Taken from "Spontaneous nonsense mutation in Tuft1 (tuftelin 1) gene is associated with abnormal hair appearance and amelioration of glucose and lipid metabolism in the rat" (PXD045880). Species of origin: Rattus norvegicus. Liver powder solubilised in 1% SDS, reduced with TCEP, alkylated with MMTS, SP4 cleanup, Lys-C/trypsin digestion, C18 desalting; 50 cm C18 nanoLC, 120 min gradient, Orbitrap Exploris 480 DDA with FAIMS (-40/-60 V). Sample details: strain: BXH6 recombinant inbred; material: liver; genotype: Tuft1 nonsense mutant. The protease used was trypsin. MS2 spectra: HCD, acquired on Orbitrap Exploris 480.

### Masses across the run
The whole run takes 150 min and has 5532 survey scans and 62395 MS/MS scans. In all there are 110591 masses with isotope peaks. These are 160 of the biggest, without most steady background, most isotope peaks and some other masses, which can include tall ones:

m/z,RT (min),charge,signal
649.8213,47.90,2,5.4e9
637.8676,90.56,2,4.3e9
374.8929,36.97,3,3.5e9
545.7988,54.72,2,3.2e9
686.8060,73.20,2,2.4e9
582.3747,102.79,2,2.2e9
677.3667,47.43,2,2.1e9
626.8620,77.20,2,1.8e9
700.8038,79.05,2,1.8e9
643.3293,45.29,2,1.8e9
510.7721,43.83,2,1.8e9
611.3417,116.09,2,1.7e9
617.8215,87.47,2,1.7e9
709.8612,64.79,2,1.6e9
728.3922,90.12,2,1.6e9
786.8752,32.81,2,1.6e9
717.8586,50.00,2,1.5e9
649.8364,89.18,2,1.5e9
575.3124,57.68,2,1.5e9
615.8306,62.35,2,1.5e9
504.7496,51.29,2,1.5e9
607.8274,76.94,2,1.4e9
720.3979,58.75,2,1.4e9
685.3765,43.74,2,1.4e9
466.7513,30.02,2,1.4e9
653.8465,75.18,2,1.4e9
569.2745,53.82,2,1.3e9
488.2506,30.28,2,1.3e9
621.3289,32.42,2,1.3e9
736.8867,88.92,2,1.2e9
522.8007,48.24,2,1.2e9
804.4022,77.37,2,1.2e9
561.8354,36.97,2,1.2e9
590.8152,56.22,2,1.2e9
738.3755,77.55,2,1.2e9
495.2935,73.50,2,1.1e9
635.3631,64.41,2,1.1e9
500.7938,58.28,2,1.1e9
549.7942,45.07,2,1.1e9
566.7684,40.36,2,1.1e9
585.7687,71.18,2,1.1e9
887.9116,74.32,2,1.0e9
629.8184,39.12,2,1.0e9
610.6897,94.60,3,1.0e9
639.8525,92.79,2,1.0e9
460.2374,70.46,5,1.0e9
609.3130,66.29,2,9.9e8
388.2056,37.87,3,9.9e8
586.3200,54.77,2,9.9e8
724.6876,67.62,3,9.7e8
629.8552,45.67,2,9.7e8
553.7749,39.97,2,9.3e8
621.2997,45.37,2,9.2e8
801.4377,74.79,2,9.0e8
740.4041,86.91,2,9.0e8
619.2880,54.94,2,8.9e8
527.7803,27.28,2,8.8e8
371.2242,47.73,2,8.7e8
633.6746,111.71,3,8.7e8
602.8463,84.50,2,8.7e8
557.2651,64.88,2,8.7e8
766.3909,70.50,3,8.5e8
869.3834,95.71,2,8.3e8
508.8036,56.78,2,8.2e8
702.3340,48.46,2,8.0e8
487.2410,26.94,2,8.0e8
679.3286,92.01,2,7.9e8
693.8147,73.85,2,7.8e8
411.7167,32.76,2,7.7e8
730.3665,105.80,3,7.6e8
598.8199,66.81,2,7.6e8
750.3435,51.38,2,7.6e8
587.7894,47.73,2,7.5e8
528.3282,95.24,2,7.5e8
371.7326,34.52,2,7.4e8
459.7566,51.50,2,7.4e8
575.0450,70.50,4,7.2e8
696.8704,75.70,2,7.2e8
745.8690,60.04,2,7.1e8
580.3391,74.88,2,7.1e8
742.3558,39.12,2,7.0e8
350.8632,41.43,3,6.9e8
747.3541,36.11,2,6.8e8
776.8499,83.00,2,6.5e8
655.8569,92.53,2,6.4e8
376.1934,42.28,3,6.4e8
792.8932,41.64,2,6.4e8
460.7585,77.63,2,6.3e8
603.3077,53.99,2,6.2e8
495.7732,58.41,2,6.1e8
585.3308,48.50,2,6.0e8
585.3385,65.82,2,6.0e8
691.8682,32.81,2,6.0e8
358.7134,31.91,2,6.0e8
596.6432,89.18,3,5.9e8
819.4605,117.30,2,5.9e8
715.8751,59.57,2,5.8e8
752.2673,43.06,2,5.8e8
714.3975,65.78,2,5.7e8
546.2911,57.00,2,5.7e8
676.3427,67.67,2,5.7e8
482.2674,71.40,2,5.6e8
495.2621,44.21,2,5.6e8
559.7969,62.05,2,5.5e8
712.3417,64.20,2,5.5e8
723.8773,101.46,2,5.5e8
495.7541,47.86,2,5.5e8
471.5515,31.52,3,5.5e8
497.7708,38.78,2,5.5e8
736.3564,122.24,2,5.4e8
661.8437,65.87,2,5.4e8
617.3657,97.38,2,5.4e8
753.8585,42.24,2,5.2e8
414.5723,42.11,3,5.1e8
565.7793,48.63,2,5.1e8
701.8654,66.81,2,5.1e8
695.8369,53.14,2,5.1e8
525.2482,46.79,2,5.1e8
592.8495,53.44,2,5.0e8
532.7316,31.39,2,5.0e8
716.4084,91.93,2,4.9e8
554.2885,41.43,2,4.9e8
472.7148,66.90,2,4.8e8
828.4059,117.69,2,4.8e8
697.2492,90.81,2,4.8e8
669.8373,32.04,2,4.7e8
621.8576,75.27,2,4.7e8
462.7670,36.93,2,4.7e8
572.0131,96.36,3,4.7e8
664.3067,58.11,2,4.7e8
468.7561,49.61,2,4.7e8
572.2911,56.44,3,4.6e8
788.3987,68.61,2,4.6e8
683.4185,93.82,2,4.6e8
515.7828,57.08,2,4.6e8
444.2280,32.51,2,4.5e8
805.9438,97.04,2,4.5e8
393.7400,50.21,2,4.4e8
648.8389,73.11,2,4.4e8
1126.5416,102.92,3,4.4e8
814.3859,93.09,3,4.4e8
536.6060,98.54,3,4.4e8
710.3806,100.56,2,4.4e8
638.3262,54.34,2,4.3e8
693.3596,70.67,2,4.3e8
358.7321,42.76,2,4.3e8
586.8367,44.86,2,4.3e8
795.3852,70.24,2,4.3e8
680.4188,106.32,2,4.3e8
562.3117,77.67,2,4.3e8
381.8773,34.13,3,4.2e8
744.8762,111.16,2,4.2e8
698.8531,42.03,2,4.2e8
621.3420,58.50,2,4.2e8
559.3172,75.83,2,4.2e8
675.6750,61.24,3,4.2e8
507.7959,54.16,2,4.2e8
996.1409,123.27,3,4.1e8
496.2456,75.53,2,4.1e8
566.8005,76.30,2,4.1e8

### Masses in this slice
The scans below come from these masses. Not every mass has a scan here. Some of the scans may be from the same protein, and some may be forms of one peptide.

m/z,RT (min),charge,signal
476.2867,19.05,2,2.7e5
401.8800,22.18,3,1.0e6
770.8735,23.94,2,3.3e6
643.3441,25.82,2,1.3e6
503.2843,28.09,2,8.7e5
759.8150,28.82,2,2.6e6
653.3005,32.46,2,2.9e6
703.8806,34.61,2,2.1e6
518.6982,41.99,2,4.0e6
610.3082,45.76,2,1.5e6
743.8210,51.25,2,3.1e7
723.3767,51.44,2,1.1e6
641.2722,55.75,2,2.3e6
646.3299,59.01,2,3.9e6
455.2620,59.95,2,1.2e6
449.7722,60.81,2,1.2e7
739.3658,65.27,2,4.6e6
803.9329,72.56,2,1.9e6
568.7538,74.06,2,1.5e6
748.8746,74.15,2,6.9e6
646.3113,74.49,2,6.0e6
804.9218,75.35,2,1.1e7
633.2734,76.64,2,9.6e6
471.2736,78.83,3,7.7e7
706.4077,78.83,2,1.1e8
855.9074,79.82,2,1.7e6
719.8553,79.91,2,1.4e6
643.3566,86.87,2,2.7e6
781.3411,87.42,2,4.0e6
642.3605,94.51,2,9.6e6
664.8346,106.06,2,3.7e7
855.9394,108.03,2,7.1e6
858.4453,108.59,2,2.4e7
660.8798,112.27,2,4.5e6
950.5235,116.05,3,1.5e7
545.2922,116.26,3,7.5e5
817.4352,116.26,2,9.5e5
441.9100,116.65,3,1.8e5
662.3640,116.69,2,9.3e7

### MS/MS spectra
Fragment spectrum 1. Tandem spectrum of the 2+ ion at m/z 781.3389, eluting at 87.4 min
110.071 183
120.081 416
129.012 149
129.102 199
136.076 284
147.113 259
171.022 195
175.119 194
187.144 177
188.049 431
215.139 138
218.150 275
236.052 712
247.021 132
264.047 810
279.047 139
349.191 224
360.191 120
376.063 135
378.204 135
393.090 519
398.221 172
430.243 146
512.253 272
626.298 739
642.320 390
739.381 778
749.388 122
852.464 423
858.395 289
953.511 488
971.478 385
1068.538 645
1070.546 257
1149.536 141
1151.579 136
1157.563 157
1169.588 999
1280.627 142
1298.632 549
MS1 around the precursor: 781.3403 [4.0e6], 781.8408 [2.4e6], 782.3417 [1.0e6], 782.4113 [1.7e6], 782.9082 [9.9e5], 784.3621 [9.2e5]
Ranking:
1. NC[Methylthio]ETDTLINYMAK	99%
Peak assignments: y1-H2O at 129.102, Imm-Y at 136.076, y1 at 147.113, int(TL-CO) at 187.144, int(TL) at 215.139, y2 at 218.150, a2 at 236.052, b2-NH3 at 247.021, b2 at 264.047, int(C[Methylthio]E) at 279.047, y3 at 349.191, b3-NH3 at 376.063, b3 at 393.090, y4 at 512.253, y5 at 626.298, y6 at 739.381, y7 at 852.464, y8 at 953.511, y9 at 1068.538, y10-H2O at 1151.579, y10 at 1169.588, y11-H2O at 1280.627, y11 at 1298.632

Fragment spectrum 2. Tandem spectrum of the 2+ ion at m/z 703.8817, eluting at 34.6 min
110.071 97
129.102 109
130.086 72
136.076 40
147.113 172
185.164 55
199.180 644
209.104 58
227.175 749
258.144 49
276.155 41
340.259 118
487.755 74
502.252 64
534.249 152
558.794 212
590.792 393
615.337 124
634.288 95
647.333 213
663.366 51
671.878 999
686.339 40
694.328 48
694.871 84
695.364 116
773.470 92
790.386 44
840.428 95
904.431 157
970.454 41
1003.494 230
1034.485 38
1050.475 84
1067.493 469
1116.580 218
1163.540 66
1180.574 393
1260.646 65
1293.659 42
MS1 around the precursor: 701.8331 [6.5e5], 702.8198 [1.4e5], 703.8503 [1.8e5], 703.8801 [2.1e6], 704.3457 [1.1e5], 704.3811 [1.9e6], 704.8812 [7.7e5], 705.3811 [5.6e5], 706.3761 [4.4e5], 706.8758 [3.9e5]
Ranking:
1. LLIYNRPNM[Oxidation]EK	99%
Peak assignments: y1-H2O at 129.102, y1-NH3 at 130.086, Imm-Y at 136.076, y1 at 147.113, a2 at 199.180, b2 at 227.175, y2-H2O at 258.144, y2 at 276.155, b3 at 340.259, y8-CH4SO(2+) at 502.252, y8(2+) at 534.249, y9-CH4SO(2+) at 558.794, y9(2+) at 590.792, y10-CH4SO(2+) at 615.337, y5 at 634.288, y10(2+) at 647.333, parent-CH4SO(2+) at 671.878, parent-H2O(2+) at 694.871, parent-NH3(2+) at 695.364, b6 at 773.470, y6 at 790.386, y7-CH4SO at 840.428, y7 at 904.431, y8-CH4SO at 1003.494, y8-NH3 at 1050.475, y8 at 1067.493, y9-CH4SO at 1116.580, y9-NH3 at 1163.540, y9 at 1180.574, b10 at 1260.646, y10 at 1293.659

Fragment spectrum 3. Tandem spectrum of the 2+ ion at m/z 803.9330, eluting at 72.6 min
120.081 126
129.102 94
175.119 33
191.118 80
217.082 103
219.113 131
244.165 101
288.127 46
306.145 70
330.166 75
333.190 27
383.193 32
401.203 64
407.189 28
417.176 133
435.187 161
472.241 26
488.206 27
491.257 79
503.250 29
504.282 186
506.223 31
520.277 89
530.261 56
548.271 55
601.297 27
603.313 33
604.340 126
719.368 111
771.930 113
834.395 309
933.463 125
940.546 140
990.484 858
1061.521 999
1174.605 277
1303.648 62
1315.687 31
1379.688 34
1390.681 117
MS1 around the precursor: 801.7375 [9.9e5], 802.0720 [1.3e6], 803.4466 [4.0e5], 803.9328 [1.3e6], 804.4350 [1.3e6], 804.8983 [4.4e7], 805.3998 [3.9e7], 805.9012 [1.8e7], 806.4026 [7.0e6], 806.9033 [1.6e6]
Ranking:
1. KVEYM[Oxidation]PLLEEALR	90%
Peak assignments: y1 at 175.119, b4-NH3 at 503.250, b4 at 520.277, b5-CH4SO at 603.313, parent-CH4SO(2+) at 771.930, y8 at 940.546, y11-CH4SO at 1315.687, y11 at 1379.688
Probably co-isolated: FASEIAGVDDLGTTGR, charge 2, m/z 804.90; its peaks: b2 at 219.113, b3 at 306.145, y3 at 333.190, b4 at 435.187, y5 at 491.257, b5 at 548.271, y6 at 604.340, y7 at 719.368, y8 at 834.395, y9 at 933.463, y10 at 990.484, y11 at 1061.521, y12 at 1174.605, y13 at 1303.648, y14 at 1390.681

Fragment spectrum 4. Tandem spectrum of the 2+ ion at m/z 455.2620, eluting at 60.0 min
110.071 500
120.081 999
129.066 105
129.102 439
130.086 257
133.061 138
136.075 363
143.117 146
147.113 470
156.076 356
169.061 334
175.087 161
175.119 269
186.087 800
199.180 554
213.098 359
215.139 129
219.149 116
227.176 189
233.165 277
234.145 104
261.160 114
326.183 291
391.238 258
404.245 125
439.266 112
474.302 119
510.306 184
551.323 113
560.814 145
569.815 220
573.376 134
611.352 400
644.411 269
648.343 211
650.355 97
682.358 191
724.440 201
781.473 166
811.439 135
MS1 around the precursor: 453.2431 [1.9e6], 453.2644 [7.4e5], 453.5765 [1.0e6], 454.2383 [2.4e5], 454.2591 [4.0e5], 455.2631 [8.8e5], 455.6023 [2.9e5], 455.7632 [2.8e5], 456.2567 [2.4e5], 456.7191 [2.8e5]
Ranking:
1. QGLHWLR	80%
Peak assignments: Imm-H at 110.071, b2-NH3 at 169.061, y1 at 175.119, b2 at 186.087, y4 at 611.352, y5 at 724.440

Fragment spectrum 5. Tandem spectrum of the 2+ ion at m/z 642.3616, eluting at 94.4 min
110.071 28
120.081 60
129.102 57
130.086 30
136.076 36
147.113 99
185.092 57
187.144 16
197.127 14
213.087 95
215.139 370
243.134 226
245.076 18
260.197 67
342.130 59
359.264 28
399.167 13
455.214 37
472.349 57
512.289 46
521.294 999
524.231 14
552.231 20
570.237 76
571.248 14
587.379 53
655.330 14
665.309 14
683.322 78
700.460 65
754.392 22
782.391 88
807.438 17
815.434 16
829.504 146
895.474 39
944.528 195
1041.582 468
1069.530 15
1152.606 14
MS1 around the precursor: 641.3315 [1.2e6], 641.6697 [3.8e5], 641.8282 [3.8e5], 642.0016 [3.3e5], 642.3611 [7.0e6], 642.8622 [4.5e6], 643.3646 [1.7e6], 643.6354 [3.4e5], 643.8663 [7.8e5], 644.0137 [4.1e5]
Ranking:
1. LEPDELDLVLK	99%
Peak assignments: y1-H2O at 129.102, y1-NH3 at 130.086, y1 at 147.113, int(PD-CO) at 185.092, int(PD) at 213.087, a2 at 215.139, b2 at 243.134, int(DE) at 245.076, y2 at 260.197, int(EPD) at 342.130, y3 at 359.264, b4 at 455.214, y4 at 472.349, y9-H2O(2+) at 512.289, y9(2+) at 521.294, int(PDELD) at 570.237, y5 at 587.379, int(PDELDL) at 683.322, y6 at 700.460, y7 at 829.504, y8 at 944.528, y9 at 1041.582, y10-H2O at 1152.606

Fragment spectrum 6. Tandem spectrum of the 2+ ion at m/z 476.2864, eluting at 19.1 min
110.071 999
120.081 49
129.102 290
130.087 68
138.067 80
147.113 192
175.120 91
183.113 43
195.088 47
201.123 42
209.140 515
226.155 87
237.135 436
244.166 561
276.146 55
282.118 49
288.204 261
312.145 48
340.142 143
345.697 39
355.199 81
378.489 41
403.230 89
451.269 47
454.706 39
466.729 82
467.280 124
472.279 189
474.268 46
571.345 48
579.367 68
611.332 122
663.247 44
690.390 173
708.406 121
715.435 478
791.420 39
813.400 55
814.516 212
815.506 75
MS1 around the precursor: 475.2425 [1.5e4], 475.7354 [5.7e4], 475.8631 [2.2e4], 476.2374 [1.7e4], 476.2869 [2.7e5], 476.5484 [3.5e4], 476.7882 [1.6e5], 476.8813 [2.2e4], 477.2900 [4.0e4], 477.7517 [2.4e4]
Ranking:
1. HVTLKEPK	99%
Peak assignments: Imm-H at 110.071, y1-H2O at 129.102, y1-NH3 at 130.087, y1 at 147.113, int(VT-H2O) at 183.113, int(VT) at 201.123, a2 at 209.140, y2-H2O at 226.155, b2 at 237.135, y2 at 244.166, b6-H2O(2+) at 345.697, y3-H2O at 355.199, b7(2+) at 403.230, b4 at 451.269, parent-H2O(2+) at 467.280, int(TLKE) at 472.279, b5 at 579.367, b6-H2O at 690.390, b6 at 708.406, y6 at 715.435

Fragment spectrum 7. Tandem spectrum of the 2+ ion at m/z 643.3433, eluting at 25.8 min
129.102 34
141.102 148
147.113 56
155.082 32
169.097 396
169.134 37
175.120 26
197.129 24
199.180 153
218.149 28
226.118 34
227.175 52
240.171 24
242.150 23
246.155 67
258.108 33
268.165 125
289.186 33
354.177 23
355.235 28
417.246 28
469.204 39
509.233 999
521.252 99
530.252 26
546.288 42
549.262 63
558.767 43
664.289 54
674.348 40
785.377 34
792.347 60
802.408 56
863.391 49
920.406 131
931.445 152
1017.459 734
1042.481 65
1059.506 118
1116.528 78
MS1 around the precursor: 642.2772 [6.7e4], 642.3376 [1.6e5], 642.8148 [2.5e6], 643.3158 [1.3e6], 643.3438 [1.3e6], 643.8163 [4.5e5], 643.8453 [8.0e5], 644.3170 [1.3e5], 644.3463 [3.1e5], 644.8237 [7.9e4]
Ranking:
1. LLQEQQEQAAK	99%
Peak assignments: y1-H2O at 129.102, y1 at 147.113, a2 at 199.180, y2 at 218.149, b2 at 227.175, y3 at 289.186, b3 at 355.235, y4 at 417.246, y9-H2O(2+) at 521.252, y9(2+) at 530.252, y5 at 546.288, y6 at 674.348, y7-NH3 at 785.377, y7 at 802.408, y8 at 931.445, y9-NH3 at 1042.481, y9 at 1059.506

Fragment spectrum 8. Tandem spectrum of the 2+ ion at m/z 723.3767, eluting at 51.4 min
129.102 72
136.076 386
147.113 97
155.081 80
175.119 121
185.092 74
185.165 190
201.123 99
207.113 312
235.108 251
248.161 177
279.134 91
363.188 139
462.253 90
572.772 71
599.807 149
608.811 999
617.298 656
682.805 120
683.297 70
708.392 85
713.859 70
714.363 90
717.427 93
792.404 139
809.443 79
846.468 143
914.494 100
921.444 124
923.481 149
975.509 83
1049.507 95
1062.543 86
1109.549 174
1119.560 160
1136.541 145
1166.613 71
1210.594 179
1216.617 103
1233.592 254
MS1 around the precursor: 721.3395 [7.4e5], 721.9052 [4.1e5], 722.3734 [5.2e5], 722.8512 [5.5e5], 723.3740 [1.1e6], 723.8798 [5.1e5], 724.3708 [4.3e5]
Ranking:
1. VIPSQESMQLASR	99%
Peak assignments: y1 at 175.119, a2 at 185.165, y11(2+) at 617.298, parent-H2O(2+) at 714.363, y7 at 792.404, y8 at 921.444, y9 at 1049.507, y10 at 1136.541, y11 at 1233.592
Probably co-isolated: LDPGSEETQTLVR, charge 2, m/z 722.86; its peaks: y6 at 717.427, y7 at 846.468, y8 at 975.509, y9 at 1062.543, y10 at 1119.560, y11 at 1216.617

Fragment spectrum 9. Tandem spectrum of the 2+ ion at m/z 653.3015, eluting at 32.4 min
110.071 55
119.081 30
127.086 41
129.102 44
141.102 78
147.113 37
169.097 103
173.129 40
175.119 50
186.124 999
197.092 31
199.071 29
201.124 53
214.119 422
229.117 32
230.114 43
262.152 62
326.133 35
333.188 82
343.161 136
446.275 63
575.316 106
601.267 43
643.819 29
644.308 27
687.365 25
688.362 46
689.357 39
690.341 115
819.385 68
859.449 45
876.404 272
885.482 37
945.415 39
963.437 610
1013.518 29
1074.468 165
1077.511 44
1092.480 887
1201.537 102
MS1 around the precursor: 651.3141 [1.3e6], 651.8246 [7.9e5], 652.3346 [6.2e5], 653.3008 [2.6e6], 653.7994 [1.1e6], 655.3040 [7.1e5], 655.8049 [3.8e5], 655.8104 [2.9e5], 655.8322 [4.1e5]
Ranking:
1. NVESGEDELASR	99%
Peak assignments: y1 at 175.119, a2 at 186.124, b2-NH3 at 197.092, int(VE-CO) at 201.124, b2 at 214.119, int(VE) at 229.117, y2 at 262.152, b3-NH3 at 326.133, y3 at 333.188, b3 at 343.161, y4 at 446.275, y5 at 575.316, y6 at 690.341, y7 at 819.385, y8 at 876.404, y9 at 963.437, y10-H2O at 1074.468, y10 at 1092.480

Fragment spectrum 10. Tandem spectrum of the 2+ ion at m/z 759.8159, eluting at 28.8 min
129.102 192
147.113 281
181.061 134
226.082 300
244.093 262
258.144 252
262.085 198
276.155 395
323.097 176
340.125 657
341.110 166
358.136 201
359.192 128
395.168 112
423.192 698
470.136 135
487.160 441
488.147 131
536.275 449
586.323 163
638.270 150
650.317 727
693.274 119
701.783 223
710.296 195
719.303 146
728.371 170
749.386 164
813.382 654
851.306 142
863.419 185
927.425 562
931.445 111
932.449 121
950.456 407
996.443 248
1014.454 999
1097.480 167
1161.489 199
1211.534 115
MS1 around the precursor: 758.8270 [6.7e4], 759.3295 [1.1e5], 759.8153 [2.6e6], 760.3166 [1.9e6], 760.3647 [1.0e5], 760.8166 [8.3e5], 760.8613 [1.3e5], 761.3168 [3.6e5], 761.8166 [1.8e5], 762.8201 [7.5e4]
Ranking:
1. ENNM[Oxidation]SNYNLM[Oxidation]EK	99%
Peak assignments: y1-H2O at 129.102, y1 at 147.113, b2-H2O at 226.082, b2 at 244.093, y2-H2O at 258.144, int(NM[Oxidation]) at 262.085, y2 at 276.155, b3-H2O at 340.125, b3-NH3 at 341.110, b3 at 358.136, y3-CH4SO at 359.192, y3 at 423.192, b4-H2O at 487.160, b4-NH3 at 488.147, y4 at 536.275, y5-CH4SO at 586.323, y10(2+) at 638.270, y5 at 650.317, y6-CH4SO at 749.386, y6 at 813.382, b7-H2O at 851.306, y7 at 927.425, y8-CH4SO at 950.456, y8-H2O at 996.443, y8 at 1014.454, y9 at 1161.489, y10-CH4SO at 1211.534

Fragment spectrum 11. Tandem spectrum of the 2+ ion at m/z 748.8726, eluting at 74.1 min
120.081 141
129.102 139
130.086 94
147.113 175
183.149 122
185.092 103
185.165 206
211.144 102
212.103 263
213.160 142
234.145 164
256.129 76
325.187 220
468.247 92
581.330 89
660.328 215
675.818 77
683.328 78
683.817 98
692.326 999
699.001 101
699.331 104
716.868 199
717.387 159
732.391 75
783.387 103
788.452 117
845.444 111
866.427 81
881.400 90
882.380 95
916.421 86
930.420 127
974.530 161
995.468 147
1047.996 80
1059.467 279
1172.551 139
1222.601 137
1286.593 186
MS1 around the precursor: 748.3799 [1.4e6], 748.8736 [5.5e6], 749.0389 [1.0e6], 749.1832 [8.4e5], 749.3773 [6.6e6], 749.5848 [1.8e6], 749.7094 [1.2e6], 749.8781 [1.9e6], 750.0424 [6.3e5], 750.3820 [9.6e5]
Ranking:
1. IPNIEM[Oxidation]SDLSFSK	99%
Peak assignments: Imm-F at 120.081, y1-H2O at 129.102, y1-NH3 at 130.086, y1 at 147.113, a2 at 183.149, b2 at 211.144, int(PN) at 212.103, y2 at 234.145, b3 at 325.187, y4 at 468.247, y5 at 581.330, y12-CH4SO(2+) at 660.328, y12-H2O(2+) at 683.328, y12-NH3(2+) at 683.817, y12(2+) at 692.326, parent-CH4SO(2+) at 716.868, y7 at 783.387, y8-CH4SO at 866.427, y8 at 930.420, y9-CH4SO at 995.468, y9 at 1059.467, y10 at 1172.551, y11-CH4SO at 1222.601, y11 at 1286.593

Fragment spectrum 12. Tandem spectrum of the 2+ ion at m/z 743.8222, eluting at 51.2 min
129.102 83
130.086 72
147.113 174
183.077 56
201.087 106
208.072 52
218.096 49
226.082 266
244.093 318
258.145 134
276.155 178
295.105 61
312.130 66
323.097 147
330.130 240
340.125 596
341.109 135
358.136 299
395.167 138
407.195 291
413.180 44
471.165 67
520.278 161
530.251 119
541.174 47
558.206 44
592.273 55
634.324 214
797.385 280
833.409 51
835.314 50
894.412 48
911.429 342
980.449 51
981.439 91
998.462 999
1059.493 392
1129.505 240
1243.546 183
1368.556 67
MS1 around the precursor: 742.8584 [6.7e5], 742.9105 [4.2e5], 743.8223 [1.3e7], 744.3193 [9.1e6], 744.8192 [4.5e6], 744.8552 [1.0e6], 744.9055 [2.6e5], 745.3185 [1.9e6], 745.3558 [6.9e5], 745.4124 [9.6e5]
Compared with scan 10, the neutral mass is about 31.99 Da lighter. Recurring here: that scan's b2, b3, y1 and y2. Shifted by that mass: that scan's y9 to 1129.505.
Ranking:
1. ENNMSNYNLMEK	99%
Peak assignments: y1-H2O at 129.102, y1-NH3 at 130.086, y1 at 147.113, b2-H2O at 226.082, b2 at 244.093, y2-H2O at 258.145, y2 at 276.155, b3-H2O at 340.125, b3-NH3 at 341.109, b3 at 358.136, y3 at 407.195, b4-H2O at 471.165, y4 at 520.278, y5 at 634.324, y6 at 797.385, y7 at 911.429, y8-H2O at 980.449, y8-NH3 at 981.439, y8 at 998.462, y9 at 1129.505, y10 at 1243.546

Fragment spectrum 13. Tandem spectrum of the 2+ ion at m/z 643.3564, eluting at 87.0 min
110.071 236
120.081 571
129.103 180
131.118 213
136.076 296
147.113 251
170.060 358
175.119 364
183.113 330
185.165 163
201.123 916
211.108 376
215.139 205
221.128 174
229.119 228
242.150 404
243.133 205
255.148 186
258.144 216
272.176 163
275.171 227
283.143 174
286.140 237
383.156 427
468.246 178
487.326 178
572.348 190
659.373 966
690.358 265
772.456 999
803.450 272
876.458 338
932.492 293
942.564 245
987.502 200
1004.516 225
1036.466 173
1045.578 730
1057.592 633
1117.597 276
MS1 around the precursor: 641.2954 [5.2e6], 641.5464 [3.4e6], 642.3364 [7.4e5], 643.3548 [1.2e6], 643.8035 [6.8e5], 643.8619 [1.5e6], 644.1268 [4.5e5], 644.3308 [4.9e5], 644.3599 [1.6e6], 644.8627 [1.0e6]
Ranking:
1. EVDGLIGDLVQK	99%
Peak assignments: y1-H2O at 129.103, y1 at 147.113, a2 at 201.123, b2-H2O at 211.108, b2 at 229.119, y2-NH3 at 258.144, y2 at 275.171, int(DGL) at 286.140, b4-H2O at 383.156, y4 at 487.326, y6 at 659.373, y7 at 772.456, y9 at 942.564, y10 at 1057.592

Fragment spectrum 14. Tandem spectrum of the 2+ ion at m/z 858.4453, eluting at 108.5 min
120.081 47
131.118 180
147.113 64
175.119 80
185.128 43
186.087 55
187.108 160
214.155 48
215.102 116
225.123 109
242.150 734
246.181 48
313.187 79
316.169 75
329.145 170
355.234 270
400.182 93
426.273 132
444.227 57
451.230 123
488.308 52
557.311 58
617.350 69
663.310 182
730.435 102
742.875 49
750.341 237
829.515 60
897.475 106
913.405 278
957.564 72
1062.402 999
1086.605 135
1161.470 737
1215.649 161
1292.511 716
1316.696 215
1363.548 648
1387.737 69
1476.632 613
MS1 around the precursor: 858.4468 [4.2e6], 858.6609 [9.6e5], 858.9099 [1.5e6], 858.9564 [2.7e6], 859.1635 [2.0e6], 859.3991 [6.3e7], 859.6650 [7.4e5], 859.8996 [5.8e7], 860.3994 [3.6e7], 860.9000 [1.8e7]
Ranking:
1. DVNATEEQVLEEIVK	99%
Peak assignments: y1 at 147.113, a2 at 187.108, b2 at 215.102, y2 at 246.181, b3 at 329.145, b4 at 400.182, y4 at 488.308, y5 at 617.350, y6 at 730.435, y13-NH3(2+) at 742.875, y8 at 957.564, y9 at 1086.605, y10 at 1215.649, y11 at 1316.696, y12 at 1387.737

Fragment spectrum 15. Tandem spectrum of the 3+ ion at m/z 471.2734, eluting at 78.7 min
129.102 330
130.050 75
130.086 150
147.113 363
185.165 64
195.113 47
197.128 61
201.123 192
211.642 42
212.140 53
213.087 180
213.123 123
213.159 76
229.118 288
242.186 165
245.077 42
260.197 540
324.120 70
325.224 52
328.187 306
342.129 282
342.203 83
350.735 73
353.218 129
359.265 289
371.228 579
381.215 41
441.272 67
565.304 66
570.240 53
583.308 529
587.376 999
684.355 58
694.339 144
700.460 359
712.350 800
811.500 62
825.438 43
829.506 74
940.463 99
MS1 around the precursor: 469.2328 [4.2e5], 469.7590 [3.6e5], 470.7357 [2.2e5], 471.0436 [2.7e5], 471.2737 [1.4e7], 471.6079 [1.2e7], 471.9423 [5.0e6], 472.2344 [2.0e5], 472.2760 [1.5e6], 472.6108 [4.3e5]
Against scan 5, the neutral mass is about 128.09 Da heavier. Shared peaks include that scan's y1, y2, y3, y5, y6 and y7. Moved by the same mass: that scan's b2 to 371.228 (b3 here), b4 to 583.308 (b5 here).
Ranking:
1. KLEPDELDLVLK	99%
Peak assignments: y1-H2O at 129.102, y1-NH3 at 130.086, y1 at 147.113, int(LV-CO) at 185.165, int(LD-CO) at 201.123, int(PD) at 213.087, int(LV) at 213.159, int(LD) at 229.118, b2 at 242.186, int(DE) at 245.077, y2 at 260.197, int(EPD-H2O) at 324.120, int(DLV) at 328.187, int(EPD) at 342.129, int(LDL) at 342.203, y6(2+) at 350.735, b3-H2O at 353.218, y3 at 359.265, b3 at 371.228, int(LDLV) at 441.272, b5-H2O at 565.304, int(PDELD) at 570.240, b5 at 583.308, y5 at 587.376, a6 at 684.355, b6-H2O at 694.339, y6 at 700.460, b6 at 712.350, y7-H2O at 811.500, b7 at 825.438, y7 at 829.506, b8 at 940.463

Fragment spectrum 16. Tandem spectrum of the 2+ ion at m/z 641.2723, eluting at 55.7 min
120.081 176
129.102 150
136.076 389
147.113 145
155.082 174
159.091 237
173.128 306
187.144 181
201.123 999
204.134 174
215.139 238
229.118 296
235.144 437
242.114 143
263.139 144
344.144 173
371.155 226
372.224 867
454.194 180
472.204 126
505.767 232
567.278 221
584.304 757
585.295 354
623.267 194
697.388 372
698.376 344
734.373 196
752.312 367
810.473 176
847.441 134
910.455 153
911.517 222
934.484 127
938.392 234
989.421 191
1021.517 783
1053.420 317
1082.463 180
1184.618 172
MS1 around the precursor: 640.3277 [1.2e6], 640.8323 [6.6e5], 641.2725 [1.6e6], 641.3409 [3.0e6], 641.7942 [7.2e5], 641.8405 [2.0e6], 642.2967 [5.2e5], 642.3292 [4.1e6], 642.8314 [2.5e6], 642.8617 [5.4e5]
Ranking:
1. DLDWEEEM[Oxidation]AK	99%
Peak assignments: y1-H2O at 129.102, y1 at 147.113, Imm-W at 159.091, a2 at 201.123, b2 at 229.118, b3 at 344.144, y5 at 623.267, y6 at 752.312, y7 at 938.392, y8-CH4SO at 989.421, y8 at 1053.420

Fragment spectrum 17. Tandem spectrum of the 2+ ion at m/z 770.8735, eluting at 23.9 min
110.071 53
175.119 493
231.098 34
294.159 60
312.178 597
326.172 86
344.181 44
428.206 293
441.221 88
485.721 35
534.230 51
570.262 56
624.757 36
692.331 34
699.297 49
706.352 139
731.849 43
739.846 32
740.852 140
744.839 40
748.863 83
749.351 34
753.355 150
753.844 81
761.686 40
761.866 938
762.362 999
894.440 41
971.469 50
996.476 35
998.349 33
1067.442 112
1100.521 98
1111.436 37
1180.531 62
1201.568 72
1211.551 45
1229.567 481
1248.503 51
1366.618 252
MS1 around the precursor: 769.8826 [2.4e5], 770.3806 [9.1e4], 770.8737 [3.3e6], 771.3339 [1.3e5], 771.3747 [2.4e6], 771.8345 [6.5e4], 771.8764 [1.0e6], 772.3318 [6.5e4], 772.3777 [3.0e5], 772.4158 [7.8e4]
Ranking:
1. ETILNDREEEHR	99%
Peak assignments: Imm-H at 110.071, y1 at 175.119, b2 at 231.098, y2 at 312.178, b3-H2O at 326.172, b3 at 344.181, y6(2+) at 428.206, y3 at 441.221, y7(2+) at 485.721, y8-NH3(2+) at 534.230, y4 at 570.262, y5 at 699.297, y11(2+) at 706.352, parent-H2O(2+) at 761.866, parent-NH3(2+) at 762.362, b8 at 971.469, y8-NH3 at 1067.442, b9 at 1100.521, y9-NH3 at 1180.531, a10 at 1201.568, b10-H2O at 1211.551, b10 at 1229.567, b11 at 1366.618

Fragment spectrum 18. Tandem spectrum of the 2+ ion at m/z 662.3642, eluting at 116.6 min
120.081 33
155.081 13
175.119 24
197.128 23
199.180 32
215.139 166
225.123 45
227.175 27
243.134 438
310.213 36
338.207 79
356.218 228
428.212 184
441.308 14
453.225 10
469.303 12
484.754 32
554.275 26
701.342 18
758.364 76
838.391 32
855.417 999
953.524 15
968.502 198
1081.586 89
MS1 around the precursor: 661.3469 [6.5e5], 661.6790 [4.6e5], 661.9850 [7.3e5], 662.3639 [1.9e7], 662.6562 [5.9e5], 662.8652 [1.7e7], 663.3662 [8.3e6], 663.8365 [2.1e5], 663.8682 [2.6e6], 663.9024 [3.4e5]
Ranking:
1. ELILPGFTFMR	99%
Peak assignments: Imm-F at 120.081, int(PG) at 155.081, y1 at 175.119, int(LI-CO) at 199.180, a2 at 215.139, b2-H2O at 225.123, int(LI) at 227.175, b2 at 243.134, b3-H2O at 338.207, b3 at 356.218, y7(2+) at 428.212, a4 at 441.308, y3 at 453.225, b4 at 469.303, y8(2+) at 484.754, y4 at 554.275, y5 at 701.342, y6 at 758.364, y7-NH3 at 838.391, y7 at 855.417, y8 at 968.502, y9 at 1081.586

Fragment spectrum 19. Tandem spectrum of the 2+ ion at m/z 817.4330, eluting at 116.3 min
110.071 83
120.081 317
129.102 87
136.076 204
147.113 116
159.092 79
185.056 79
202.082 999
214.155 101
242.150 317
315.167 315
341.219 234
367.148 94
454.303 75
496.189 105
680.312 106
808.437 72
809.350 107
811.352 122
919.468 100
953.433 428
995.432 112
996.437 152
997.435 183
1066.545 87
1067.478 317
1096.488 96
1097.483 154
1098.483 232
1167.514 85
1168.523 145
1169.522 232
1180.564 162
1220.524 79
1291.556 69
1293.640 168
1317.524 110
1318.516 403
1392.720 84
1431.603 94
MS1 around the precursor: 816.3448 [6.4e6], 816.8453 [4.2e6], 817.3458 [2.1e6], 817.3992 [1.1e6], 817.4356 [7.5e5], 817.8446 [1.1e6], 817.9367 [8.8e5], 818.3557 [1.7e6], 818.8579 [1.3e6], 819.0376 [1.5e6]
Ranking:
1. QLVLLNPYAALC[Methylthio]NR	90%
Peak assignments: Imm-Y at 136.076, a2 at 214.155, b2 at 242.150, b3 at 341.219, b4 at 454.303, y8 at 953.433, y9 at 1067.478, y10 at 1180.564, y11 at 1293.640, y12 at 1392.720
Probably co-isolated: SNLC[Methylthio]ATWEALEAC[Methylthio]K, charge 2, m/z 815.85; its peaks: y1 at 147.113, b2 at 202.082, b3 at 315.167, y3 at 367.148, y4 at 496.189, y6 at 680.312, y7 at 809.350, y8 at 995.432, y9 at 1096.488, y10 at 1167.514

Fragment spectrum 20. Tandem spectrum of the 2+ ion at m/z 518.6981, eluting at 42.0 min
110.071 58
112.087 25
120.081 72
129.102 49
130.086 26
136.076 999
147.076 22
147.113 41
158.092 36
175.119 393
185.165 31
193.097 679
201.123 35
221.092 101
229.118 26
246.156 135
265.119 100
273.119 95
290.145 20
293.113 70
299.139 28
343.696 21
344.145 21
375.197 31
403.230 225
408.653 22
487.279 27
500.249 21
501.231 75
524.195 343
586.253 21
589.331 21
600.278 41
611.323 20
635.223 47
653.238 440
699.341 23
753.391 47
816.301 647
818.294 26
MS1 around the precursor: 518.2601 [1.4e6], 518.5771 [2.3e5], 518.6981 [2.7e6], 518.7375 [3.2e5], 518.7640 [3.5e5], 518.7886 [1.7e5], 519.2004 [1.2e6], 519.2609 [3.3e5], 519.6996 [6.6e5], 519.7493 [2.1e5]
Ranking:
1. GYYEC[Methylthio]EAR	99%
Peak assignments: Imm-R-NH3 at 112.087, Imm-Y at 136.076, y1-NH3 at 158.092, y1 at 175.119, a2 at 193.097, b2 at 221.092, y2 at 246.156, int(YE-CO) at 265.119, int(YE) at 293.113, y3 at 375.197, y6(2+) at 408.653, y4 at 524.195, y5-H2O at 635.223, y5 at 653.238, y6 at 816.301

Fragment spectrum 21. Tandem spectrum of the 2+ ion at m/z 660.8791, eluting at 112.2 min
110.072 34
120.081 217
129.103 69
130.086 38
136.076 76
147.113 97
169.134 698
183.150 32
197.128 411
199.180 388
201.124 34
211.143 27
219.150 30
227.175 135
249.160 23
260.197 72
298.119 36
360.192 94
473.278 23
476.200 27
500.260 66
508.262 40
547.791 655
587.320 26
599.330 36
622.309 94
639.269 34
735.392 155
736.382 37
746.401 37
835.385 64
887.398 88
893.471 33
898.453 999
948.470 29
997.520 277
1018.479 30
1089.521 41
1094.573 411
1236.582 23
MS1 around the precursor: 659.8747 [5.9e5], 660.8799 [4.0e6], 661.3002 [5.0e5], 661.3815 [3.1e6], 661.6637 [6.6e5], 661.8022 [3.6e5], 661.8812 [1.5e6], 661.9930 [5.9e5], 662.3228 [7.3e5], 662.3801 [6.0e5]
Ranking:
1. LLPVYLNC[Methylthio]VLK	99%
Peak assignments: y1-H2O at 129.103, y1-NH3 at 130.086, Imm-Y at 136.076, y1 at 147.113, int(PV-CO) at 169.134, int(LP-CO) at 183.150, int(PV) at 197.128, a2 at 199.180, int(LP) at 211.143, b2 at 227.175, y2 at 260.197, int(PVY) at 360.192, int(LPVY) at 473.278, int(LNC[Methylthio]V) at 476.200, y4 at 508.262, y9(2+) at 547.791, int(PVYLN) at 587.320, y5 at 622.309, y6 at 735.392, y7 at 898.453, y8 at 997.520, y9 at 1094.573

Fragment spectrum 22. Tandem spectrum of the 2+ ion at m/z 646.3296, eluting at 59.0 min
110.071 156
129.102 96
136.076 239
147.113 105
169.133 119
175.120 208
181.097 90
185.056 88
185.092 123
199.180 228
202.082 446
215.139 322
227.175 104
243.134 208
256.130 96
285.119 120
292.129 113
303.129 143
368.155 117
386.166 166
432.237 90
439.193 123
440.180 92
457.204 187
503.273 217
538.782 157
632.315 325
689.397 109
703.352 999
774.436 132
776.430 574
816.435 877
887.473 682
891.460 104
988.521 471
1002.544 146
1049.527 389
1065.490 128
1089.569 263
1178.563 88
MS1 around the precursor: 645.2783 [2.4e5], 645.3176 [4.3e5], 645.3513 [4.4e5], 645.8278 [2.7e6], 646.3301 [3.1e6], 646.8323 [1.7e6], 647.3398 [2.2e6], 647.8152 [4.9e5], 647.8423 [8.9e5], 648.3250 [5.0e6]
Ranking:
1. LEGTDPEVLYR	99%
Peak assignments: Imm-Y at 136.076, y1 at 175.120, a2 at 215.139, b2 at 243.134, y6 at 776.430, y7 at 891.460, y9 at 1049.527, y10 at 1178.563

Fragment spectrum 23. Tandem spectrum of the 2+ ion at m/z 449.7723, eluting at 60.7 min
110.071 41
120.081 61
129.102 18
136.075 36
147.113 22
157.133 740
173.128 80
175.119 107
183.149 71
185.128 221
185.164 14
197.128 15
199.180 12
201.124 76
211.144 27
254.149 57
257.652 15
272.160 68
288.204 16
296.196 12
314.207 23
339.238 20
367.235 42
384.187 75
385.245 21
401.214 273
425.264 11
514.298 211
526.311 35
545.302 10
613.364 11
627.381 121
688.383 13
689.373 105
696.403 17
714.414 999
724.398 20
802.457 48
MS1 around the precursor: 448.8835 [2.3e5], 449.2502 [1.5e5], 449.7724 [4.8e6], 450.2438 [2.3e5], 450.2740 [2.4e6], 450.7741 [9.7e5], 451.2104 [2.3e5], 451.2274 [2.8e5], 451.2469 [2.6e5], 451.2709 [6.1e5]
Ranking:
1. AISLLPER	99%
Peak assignments: a2 at 157.133, int(IS-CO) at 173.128, y1 at 175.119, int(LP-CO) at 183.149, b2 at 185.128, int(IS) at 201.124, int(LP) at 211.144, b3-H2O at 254.149, y4(2+) at 257.652, b3 at 272.160, int(ISL-H2O) at 296.196, int(ISL) at 314.207, b4-H2O at 367.235, y3-NH3 at 384.187, b4 at 385.245, y3 at 401.214, y4 at 514.298, y5 at 627.381, y6-H2O at 696.403, y6 at 714.414

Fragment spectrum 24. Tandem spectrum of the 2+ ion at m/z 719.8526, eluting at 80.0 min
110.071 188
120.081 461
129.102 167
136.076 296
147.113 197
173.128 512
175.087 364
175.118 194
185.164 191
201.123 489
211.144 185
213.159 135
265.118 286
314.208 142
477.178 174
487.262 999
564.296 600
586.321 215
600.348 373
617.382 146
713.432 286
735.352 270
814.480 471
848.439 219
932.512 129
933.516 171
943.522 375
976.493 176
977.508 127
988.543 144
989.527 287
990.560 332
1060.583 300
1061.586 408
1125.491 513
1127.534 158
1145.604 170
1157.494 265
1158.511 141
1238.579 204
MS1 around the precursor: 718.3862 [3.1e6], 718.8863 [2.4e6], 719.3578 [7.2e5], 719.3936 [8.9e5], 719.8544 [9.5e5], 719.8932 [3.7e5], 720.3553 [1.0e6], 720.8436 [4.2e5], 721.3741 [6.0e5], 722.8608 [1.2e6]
Ranking:
1. SIIC[Methylthio]QIDTVEGSK	99%
Peak assignments: y1-H2O at 129.102, y1 at 147.113, a2 at 173.128, b2 at 201.123, b3 at 314.208, y7 at 735.352, y8 at 848.439, y9 at 976.493, y10 at 1125.491, y11 at 1238.579

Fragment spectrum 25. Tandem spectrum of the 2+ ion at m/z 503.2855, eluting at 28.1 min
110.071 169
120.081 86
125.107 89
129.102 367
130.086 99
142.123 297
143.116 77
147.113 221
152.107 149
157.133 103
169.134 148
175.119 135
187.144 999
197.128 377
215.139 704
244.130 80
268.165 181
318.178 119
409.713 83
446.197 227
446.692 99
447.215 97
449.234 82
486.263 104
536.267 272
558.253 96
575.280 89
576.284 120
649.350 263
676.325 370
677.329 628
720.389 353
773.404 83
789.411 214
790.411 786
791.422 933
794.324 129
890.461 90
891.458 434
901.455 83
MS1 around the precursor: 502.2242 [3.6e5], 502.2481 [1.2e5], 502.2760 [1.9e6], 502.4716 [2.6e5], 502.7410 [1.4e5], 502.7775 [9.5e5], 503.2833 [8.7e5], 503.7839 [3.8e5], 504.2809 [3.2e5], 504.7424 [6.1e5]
Ranking:
1. LTAALSSSQK	99%
Peak assignments: y1-H2O at 129.102, y1-NH3 at 130.086, y1 at 147.113, a2 at 187.144, b2-H2O at 197.128, b2 at 215.139, int(TAA) at 244.130, b3-H2O at 268.165, y4 at 449.234, y5 at 536.267, y6 at 649.350, y7 at 720.389, y8 at 791.422
Probably co-isolated: LTITQEGNK, charge 2, m/z 502.28; its peaks: y3 at 318.178, y4 at 447.215, y5 at 575.280, y6 at 676.325, y7 at 789.411, y8 at 890.461

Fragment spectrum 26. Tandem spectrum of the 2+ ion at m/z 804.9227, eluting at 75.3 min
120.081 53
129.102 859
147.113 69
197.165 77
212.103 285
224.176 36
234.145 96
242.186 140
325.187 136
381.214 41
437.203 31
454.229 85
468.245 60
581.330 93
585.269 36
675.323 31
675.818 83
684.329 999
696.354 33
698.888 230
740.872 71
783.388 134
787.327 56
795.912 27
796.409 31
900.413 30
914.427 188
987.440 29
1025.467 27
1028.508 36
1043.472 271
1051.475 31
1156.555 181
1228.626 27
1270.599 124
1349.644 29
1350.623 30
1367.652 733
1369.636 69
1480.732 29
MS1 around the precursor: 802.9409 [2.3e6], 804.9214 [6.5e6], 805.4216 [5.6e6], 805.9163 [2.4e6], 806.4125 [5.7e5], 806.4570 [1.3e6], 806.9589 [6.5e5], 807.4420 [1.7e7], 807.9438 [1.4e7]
Against scan 11, the neutral mass is about 112.10 Da heavier. The peaks in common include that scan's y1, y2, y4, y5 and y7.
Ranking:
1. KIPNIEMSDLSFSK	99%
Peak assignments: Imm-F at 120.081, y1-H2O at 129.102, y1 at 147.113, int(PN) at 212.103, b2-H2O at 224.176, y2 at 234.145, b2 at 242.186, int(IPN) at 325.187, y3 at 381.214, int(PNIE) at 454.229, y4 at 468.245, y5 at 581.330, int(PNIEM) at 585.269, y12-H2O(2+) at 675.323, y12-NH3(2+) at 675.818, y12(2+) at 684.329, y6 at 696.354, y13(2+) at 740.872, y7 at 783.388, parent-H2O(2+) at 795.912, parent-NH3(2+) at 796.409, y8 at 914.427, y9-H2O at 1025.467, b9 at 1028.508, y9 at 1043.472, y10 at 1156.555, b11 at 1228.626, y11 at 1270.599, y12-H2O at 1349.644, y12-NH3 at 1350.623, y12 at 1367.652, y13 at 1480.732

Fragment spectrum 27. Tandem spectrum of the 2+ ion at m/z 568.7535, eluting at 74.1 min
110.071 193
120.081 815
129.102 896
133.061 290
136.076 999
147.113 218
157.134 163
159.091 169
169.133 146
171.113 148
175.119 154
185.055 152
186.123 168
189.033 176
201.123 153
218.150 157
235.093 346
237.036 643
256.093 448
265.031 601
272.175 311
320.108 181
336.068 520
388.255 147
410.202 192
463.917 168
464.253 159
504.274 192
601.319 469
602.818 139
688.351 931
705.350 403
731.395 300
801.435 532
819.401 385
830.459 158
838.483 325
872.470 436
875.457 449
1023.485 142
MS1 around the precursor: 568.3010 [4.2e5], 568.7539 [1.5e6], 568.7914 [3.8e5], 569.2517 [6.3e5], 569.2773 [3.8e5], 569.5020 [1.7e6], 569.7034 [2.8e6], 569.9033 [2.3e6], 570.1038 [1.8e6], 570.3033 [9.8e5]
Ranking:
1. DC[Methylthio]ALSPDELK	99%
Peak assignments: y1-H2O at 129.102, y1 at 147.113, a2 at 237.036, b2 at 265.031, b3 at 336.068, y5 at 601.319, y6 at 688.351, y7 at 801.435, y8 at 872.470

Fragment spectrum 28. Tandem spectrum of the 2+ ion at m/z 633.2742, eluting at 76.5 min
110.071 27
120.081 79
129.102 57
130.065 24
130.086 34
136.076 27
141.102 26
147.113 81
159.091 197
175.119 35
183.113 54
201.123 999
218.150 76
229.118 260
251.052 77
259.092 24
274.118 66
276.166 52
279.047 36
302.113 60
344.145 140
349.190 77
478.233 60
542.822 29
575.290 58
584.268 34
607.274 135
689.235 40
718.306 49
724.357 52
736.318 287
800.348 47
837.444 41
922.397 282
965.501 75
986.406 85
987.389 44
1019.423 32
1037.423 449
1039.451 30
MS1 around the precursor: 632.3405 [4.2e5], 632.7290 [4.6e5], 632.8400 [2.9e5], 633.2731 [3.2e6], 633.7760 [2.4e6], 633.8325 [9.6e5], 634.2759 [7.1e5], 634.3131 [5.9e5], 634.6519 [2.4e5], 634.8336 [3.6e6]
Relative to scan 16, the neutral mass is about 16.00 Da lighter. Shared peaks include that scan's b2, b3 and y1. Shifted by that mass: scan 16's y5 to 607.274, y6 to 736.318, y7 to 922.397, y8 to 1037.423.
Ranking:
1. DLDWEEEMAK	99%
Peak assignments: y1-H2O at 129.102, y1-NH3 at 130.086, y1 at 147.113, Imm-W at 159.091, a2 at 201.123, y2 at 218.150, b2 at 229.118, int(EE) at 259.092, int(DW-CO) at 274.118, int(DW) at 302.113, b3 at 344.145, y3 at 349.190, y4 at 478.233, y5 at 607.274, y6-H2O at 718.306, y6 at 736.318, y7 at 922.397, y8-H2O at 1019.423, y8 at 1037.423

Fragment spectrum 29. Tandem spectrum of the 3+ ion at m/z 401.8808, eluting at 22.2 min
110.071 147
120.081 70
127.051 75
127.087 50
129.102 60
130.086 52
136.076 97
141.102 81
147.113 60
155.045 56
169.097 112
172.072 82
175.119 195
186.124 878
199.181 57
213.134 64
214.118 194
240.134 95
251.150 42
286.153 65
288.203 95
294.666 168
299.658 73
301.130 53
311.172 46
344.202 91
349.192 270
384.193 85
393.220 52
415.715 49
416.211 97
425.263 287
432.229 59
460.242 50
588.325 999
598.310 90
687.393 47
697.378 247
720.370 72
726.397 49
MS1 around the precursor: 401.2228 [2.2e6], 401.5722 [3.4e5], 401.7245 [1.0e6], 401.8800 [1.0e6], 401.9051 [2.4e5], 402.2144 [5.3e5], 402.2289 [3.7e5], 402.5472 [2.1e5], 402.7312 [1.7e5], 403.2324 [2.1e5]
Ranking:
1. GNLAQAVEHHK	90%
Peak assignments: Imm-H at 110.071, y1-H2O at 129.102, y1-NH3 at 130.086, y1 at 147.113, b2-NH3 at 155.045, b2 at 172.072, y7-H2O(2+) at 415.715, y7-NH3(2+) at 416.211, y8(2+) at 460.242, y6 at 720.370

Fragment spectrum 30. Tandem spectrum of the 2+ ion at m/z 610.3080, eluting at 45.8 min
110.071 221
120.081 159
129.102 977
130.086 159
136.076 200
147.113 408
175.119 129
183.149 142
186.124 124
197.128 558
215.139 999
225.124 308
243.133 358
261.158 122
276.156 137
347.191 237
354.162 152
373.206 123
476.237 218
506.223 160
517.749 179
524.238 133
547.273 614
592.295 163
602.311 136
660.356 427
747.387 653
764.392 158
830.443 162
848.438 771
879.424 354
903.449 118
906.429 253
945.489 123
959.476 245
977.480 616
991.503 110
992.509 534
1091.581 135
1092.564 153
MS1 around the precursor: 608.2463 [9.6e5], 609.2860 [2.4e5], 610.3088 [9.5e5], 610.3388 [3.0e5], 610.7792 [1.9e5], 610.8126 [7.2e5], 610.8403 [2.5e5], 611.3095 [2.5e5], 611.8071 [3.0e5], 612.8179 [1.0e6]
Ranking:
1. ELETSLAEAEK	99%
Peak assignments: y1-H2O at 129.102, y1-NH3 at 130.086, y1 at 147.113, a2 at 215.139, b2-H2O at 225.124, b2 at 243.133, y2 at 276.156, y3 at 347.191, b3-H2O at 354.162, int(TSLA) at 373.206, y4 at 476.237, y5 at 547.273, y6 at 660.356, y7 at 747.387, y8 at 848.438, y9-H2O at 959.476, y9 at 977.480

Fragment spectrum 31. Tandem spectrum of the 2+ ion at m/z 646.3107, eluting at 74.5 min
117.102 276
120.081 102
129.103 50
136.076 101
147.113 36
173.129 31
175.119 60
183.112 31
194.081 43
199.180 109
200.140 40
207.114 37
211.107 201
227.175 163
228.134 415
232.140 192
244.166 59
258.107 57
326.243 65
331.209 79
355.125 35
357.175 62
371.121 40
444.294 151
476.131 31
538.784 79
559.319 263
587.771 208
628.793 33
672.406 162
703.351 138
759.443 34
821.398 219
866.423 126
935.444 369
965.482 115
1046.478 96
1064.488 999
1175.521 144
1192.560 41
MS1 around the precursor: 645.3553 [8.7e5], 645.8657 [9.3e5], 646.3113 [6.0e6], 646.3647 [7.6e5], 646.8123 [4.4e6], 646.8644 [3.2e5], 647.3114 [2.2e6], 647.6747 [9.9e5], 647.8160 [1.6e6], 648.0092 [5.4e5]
Ranking:
1. VQENC[Methylthio]IDLVGR	99%
Peak assignments: y1 at 175.119, a2 at 200.140, b2-NH3 at 211.107, b2 at 228.134, y2 at 232.140, int(QE) at 258.107, y3 at 331.209, b3 at 357.175, y4 at 444.294, y5 at 559.319, y10-H2O(2+) at 587.771, y6 at 672.406, y7 at 821.398, y8 at 935.444, y9-H2O at 1046.478, y9 at 1064.488, y10-NH3 at 1175.521

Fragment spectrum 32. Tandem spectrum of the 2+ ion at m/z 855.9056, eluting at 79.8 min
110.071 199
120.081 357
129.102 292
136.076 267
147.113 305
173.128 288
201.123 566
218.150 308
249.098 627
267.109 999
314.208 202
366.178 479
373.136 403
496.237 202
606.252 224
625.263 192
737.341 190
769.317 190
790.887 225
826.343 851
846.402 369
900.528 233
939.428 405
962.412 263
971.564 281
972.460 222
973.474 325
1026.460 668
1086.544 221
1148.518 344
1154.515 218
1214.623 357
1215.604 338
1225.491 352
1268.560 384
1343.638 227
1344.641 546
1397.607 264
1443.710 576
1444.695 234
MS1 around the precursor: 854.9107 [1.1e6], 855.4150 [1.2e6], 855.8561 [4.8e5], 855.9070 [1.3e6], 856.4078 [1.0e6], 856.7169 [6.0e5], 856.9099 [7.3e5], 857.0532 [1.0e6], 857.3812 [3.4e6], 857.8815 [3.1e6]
Ranking:
1. SLLENQSLGGSC[Methylthio]ESLK	99%
Peak assignments: y1-H2O at 129.102, y1 at 147.113, a2 at 173.128, b2 at 201.123, b3 at 314.208, y5 at 625.263, y7 at 769.317, y8 at 826.343, y9 at 939.428, y10 at 1026.460, b11 at 1086.544, y11 at 1154.515, y12 at 1268.560, y13 at 1397.607

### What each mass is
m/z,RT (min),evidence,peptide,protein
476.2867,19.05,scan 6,HVTLKEPK,B2m
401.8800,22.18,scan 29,GNLAQAVEHHK,Golgb1
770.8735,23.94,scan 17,ETILNDREEEHR,Hsd3b5
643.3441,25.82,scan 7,LLQEQQEQAAK,Golgb1
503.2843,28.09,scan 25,LTAALSSSQK,Golgb1
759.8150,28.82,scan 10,ENNM[Oxidation]SNYNLM[Oxidation]EK,Sult2a6
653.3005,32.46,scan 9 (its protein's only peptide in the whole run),NVESGEDELASR,Pgam5 (rests on one peptide)
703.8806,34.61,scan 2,LLIYNRPNM[Oxidation]EK,Acss3
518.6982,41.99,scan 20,GYYEC[Methylthio]EAR,Ceacam1
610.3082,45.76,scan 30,ELETSLAEAEK,Golgb1
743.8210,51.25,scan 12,ENNMSNYNLMEK,Sult2a6
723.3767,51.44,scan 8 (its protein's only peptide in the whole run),VIPSQESMQLASR,Ovca2 (rests on one peptide)
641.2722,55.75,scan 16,DLDWEEEM[Oxidation]AK,Acss3
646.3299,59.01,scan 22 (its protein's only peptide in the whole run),LEGTDPEVLYR,Hectd3 (rests on one peptide)
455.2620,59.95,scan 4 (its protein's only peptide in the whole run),QGLHWLR (uncertain),"Aff3, if the peptide is right (rests on one peptide)"
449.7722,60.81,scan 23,AISLLPER,Ttc36
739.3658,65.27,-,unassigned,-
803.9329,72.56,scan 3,KVEYM[Oxidation]PLLEEALR,Acss3
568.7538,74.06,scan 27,DC[Methylthio]ALSPDELK,Rhot1
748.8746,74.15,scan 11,IPNIEM[Oxidation]SDLSFSK,B2m
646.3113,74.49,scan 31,VQENC[Methylthio]IDLVGR,Sf3b1
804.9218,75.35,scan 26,KIPNIEMSDLSFSK,B2m
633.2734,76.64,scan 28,DLDWEEEMAK,Acss3
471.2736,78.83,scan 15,KLEPDELDLVLK,Sult2a6 (or a close relative)
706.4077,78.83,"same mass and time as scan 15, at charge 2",KLEPDELDLVLK,Sult2a6 (or a close relative)
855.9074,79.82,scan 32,SLLENQSLGGSC[Methylthio]ESLK,Golgb1
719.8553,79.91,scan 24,SIIC[Methylthio]QIDTVEGSK,Vps13a
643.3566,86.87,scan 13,EVDGLIGDLVQK,Enpp4
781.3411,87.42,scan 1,NC[Methylthio]ETDTLINYMAK,Sec24c
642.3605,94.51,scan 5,LEPDELDLVLK,Sult2a6 (or a close relative)
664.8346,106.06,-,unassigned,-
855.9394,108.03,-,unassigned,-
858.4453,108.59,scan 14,DVNATEEQVLEEIVK,Acss3
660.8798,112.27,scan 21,LLPVYLNC[Methylthio]VLK,Sec24c
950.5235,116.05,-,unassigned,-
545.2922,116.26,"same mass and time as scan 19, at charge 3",QLVLLNPYAALC[Methylthio]NR,Ttc36
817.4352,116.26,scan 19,QLVLLNPYAALC[Methylthio]NR,Ttc36
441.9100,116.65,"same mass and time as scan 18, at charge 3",ELILPGFTFMR,Sult2a6
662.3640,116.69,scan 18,ELILPGFTFMR,Sult2a6

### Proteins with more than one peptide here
- Scans 1 and 21: 2 peptides of SEC24 homolog C, COPII coat complex component (Sec24c, A0A0G2K626). These scans cover residues 865-877 and 927-937 of its 1118 residues.
- Scans 2, 3, 14, 16 and 28: 4 peptides of Acyl-CoA synthetase short-chain family member 3, mitochondrial (Acss3, A0A0G2K047). These scans cover residues 227-239, 248-258, 266-275 and 603-617 of its 683 residues.
- Scans 5, 10, 12, 15 and 18: 4 peptides of Sulfotransferase 2A6 (Sult2a6, P22789). These scans cover residues 204-215 and 224-246 of its 284 residues. 2 of the peptides could also come from a close relative.
- Scans 6, 11 and 26: 3 peptides of Beta-2-microglobulin (B2m, P07151). These scans cover residues 65-78 and 104-111 of its 119 residues.
- Scans 7, 25, 29, 30 and 32: 5 peptides of Golgin B1 (Golgb1, G3V6A8). These scans cover residues 404-414, 760-770, 1536-1551, 2038-2048 and 2614-2623 of its 3228 residues.
- Scans 19 and 23: 2 peptides of Tetratricopeptide repeat protein 36 (Ttc36, Q66H45). These scans cover residues 74-81 and 157-170 of its 186 residues.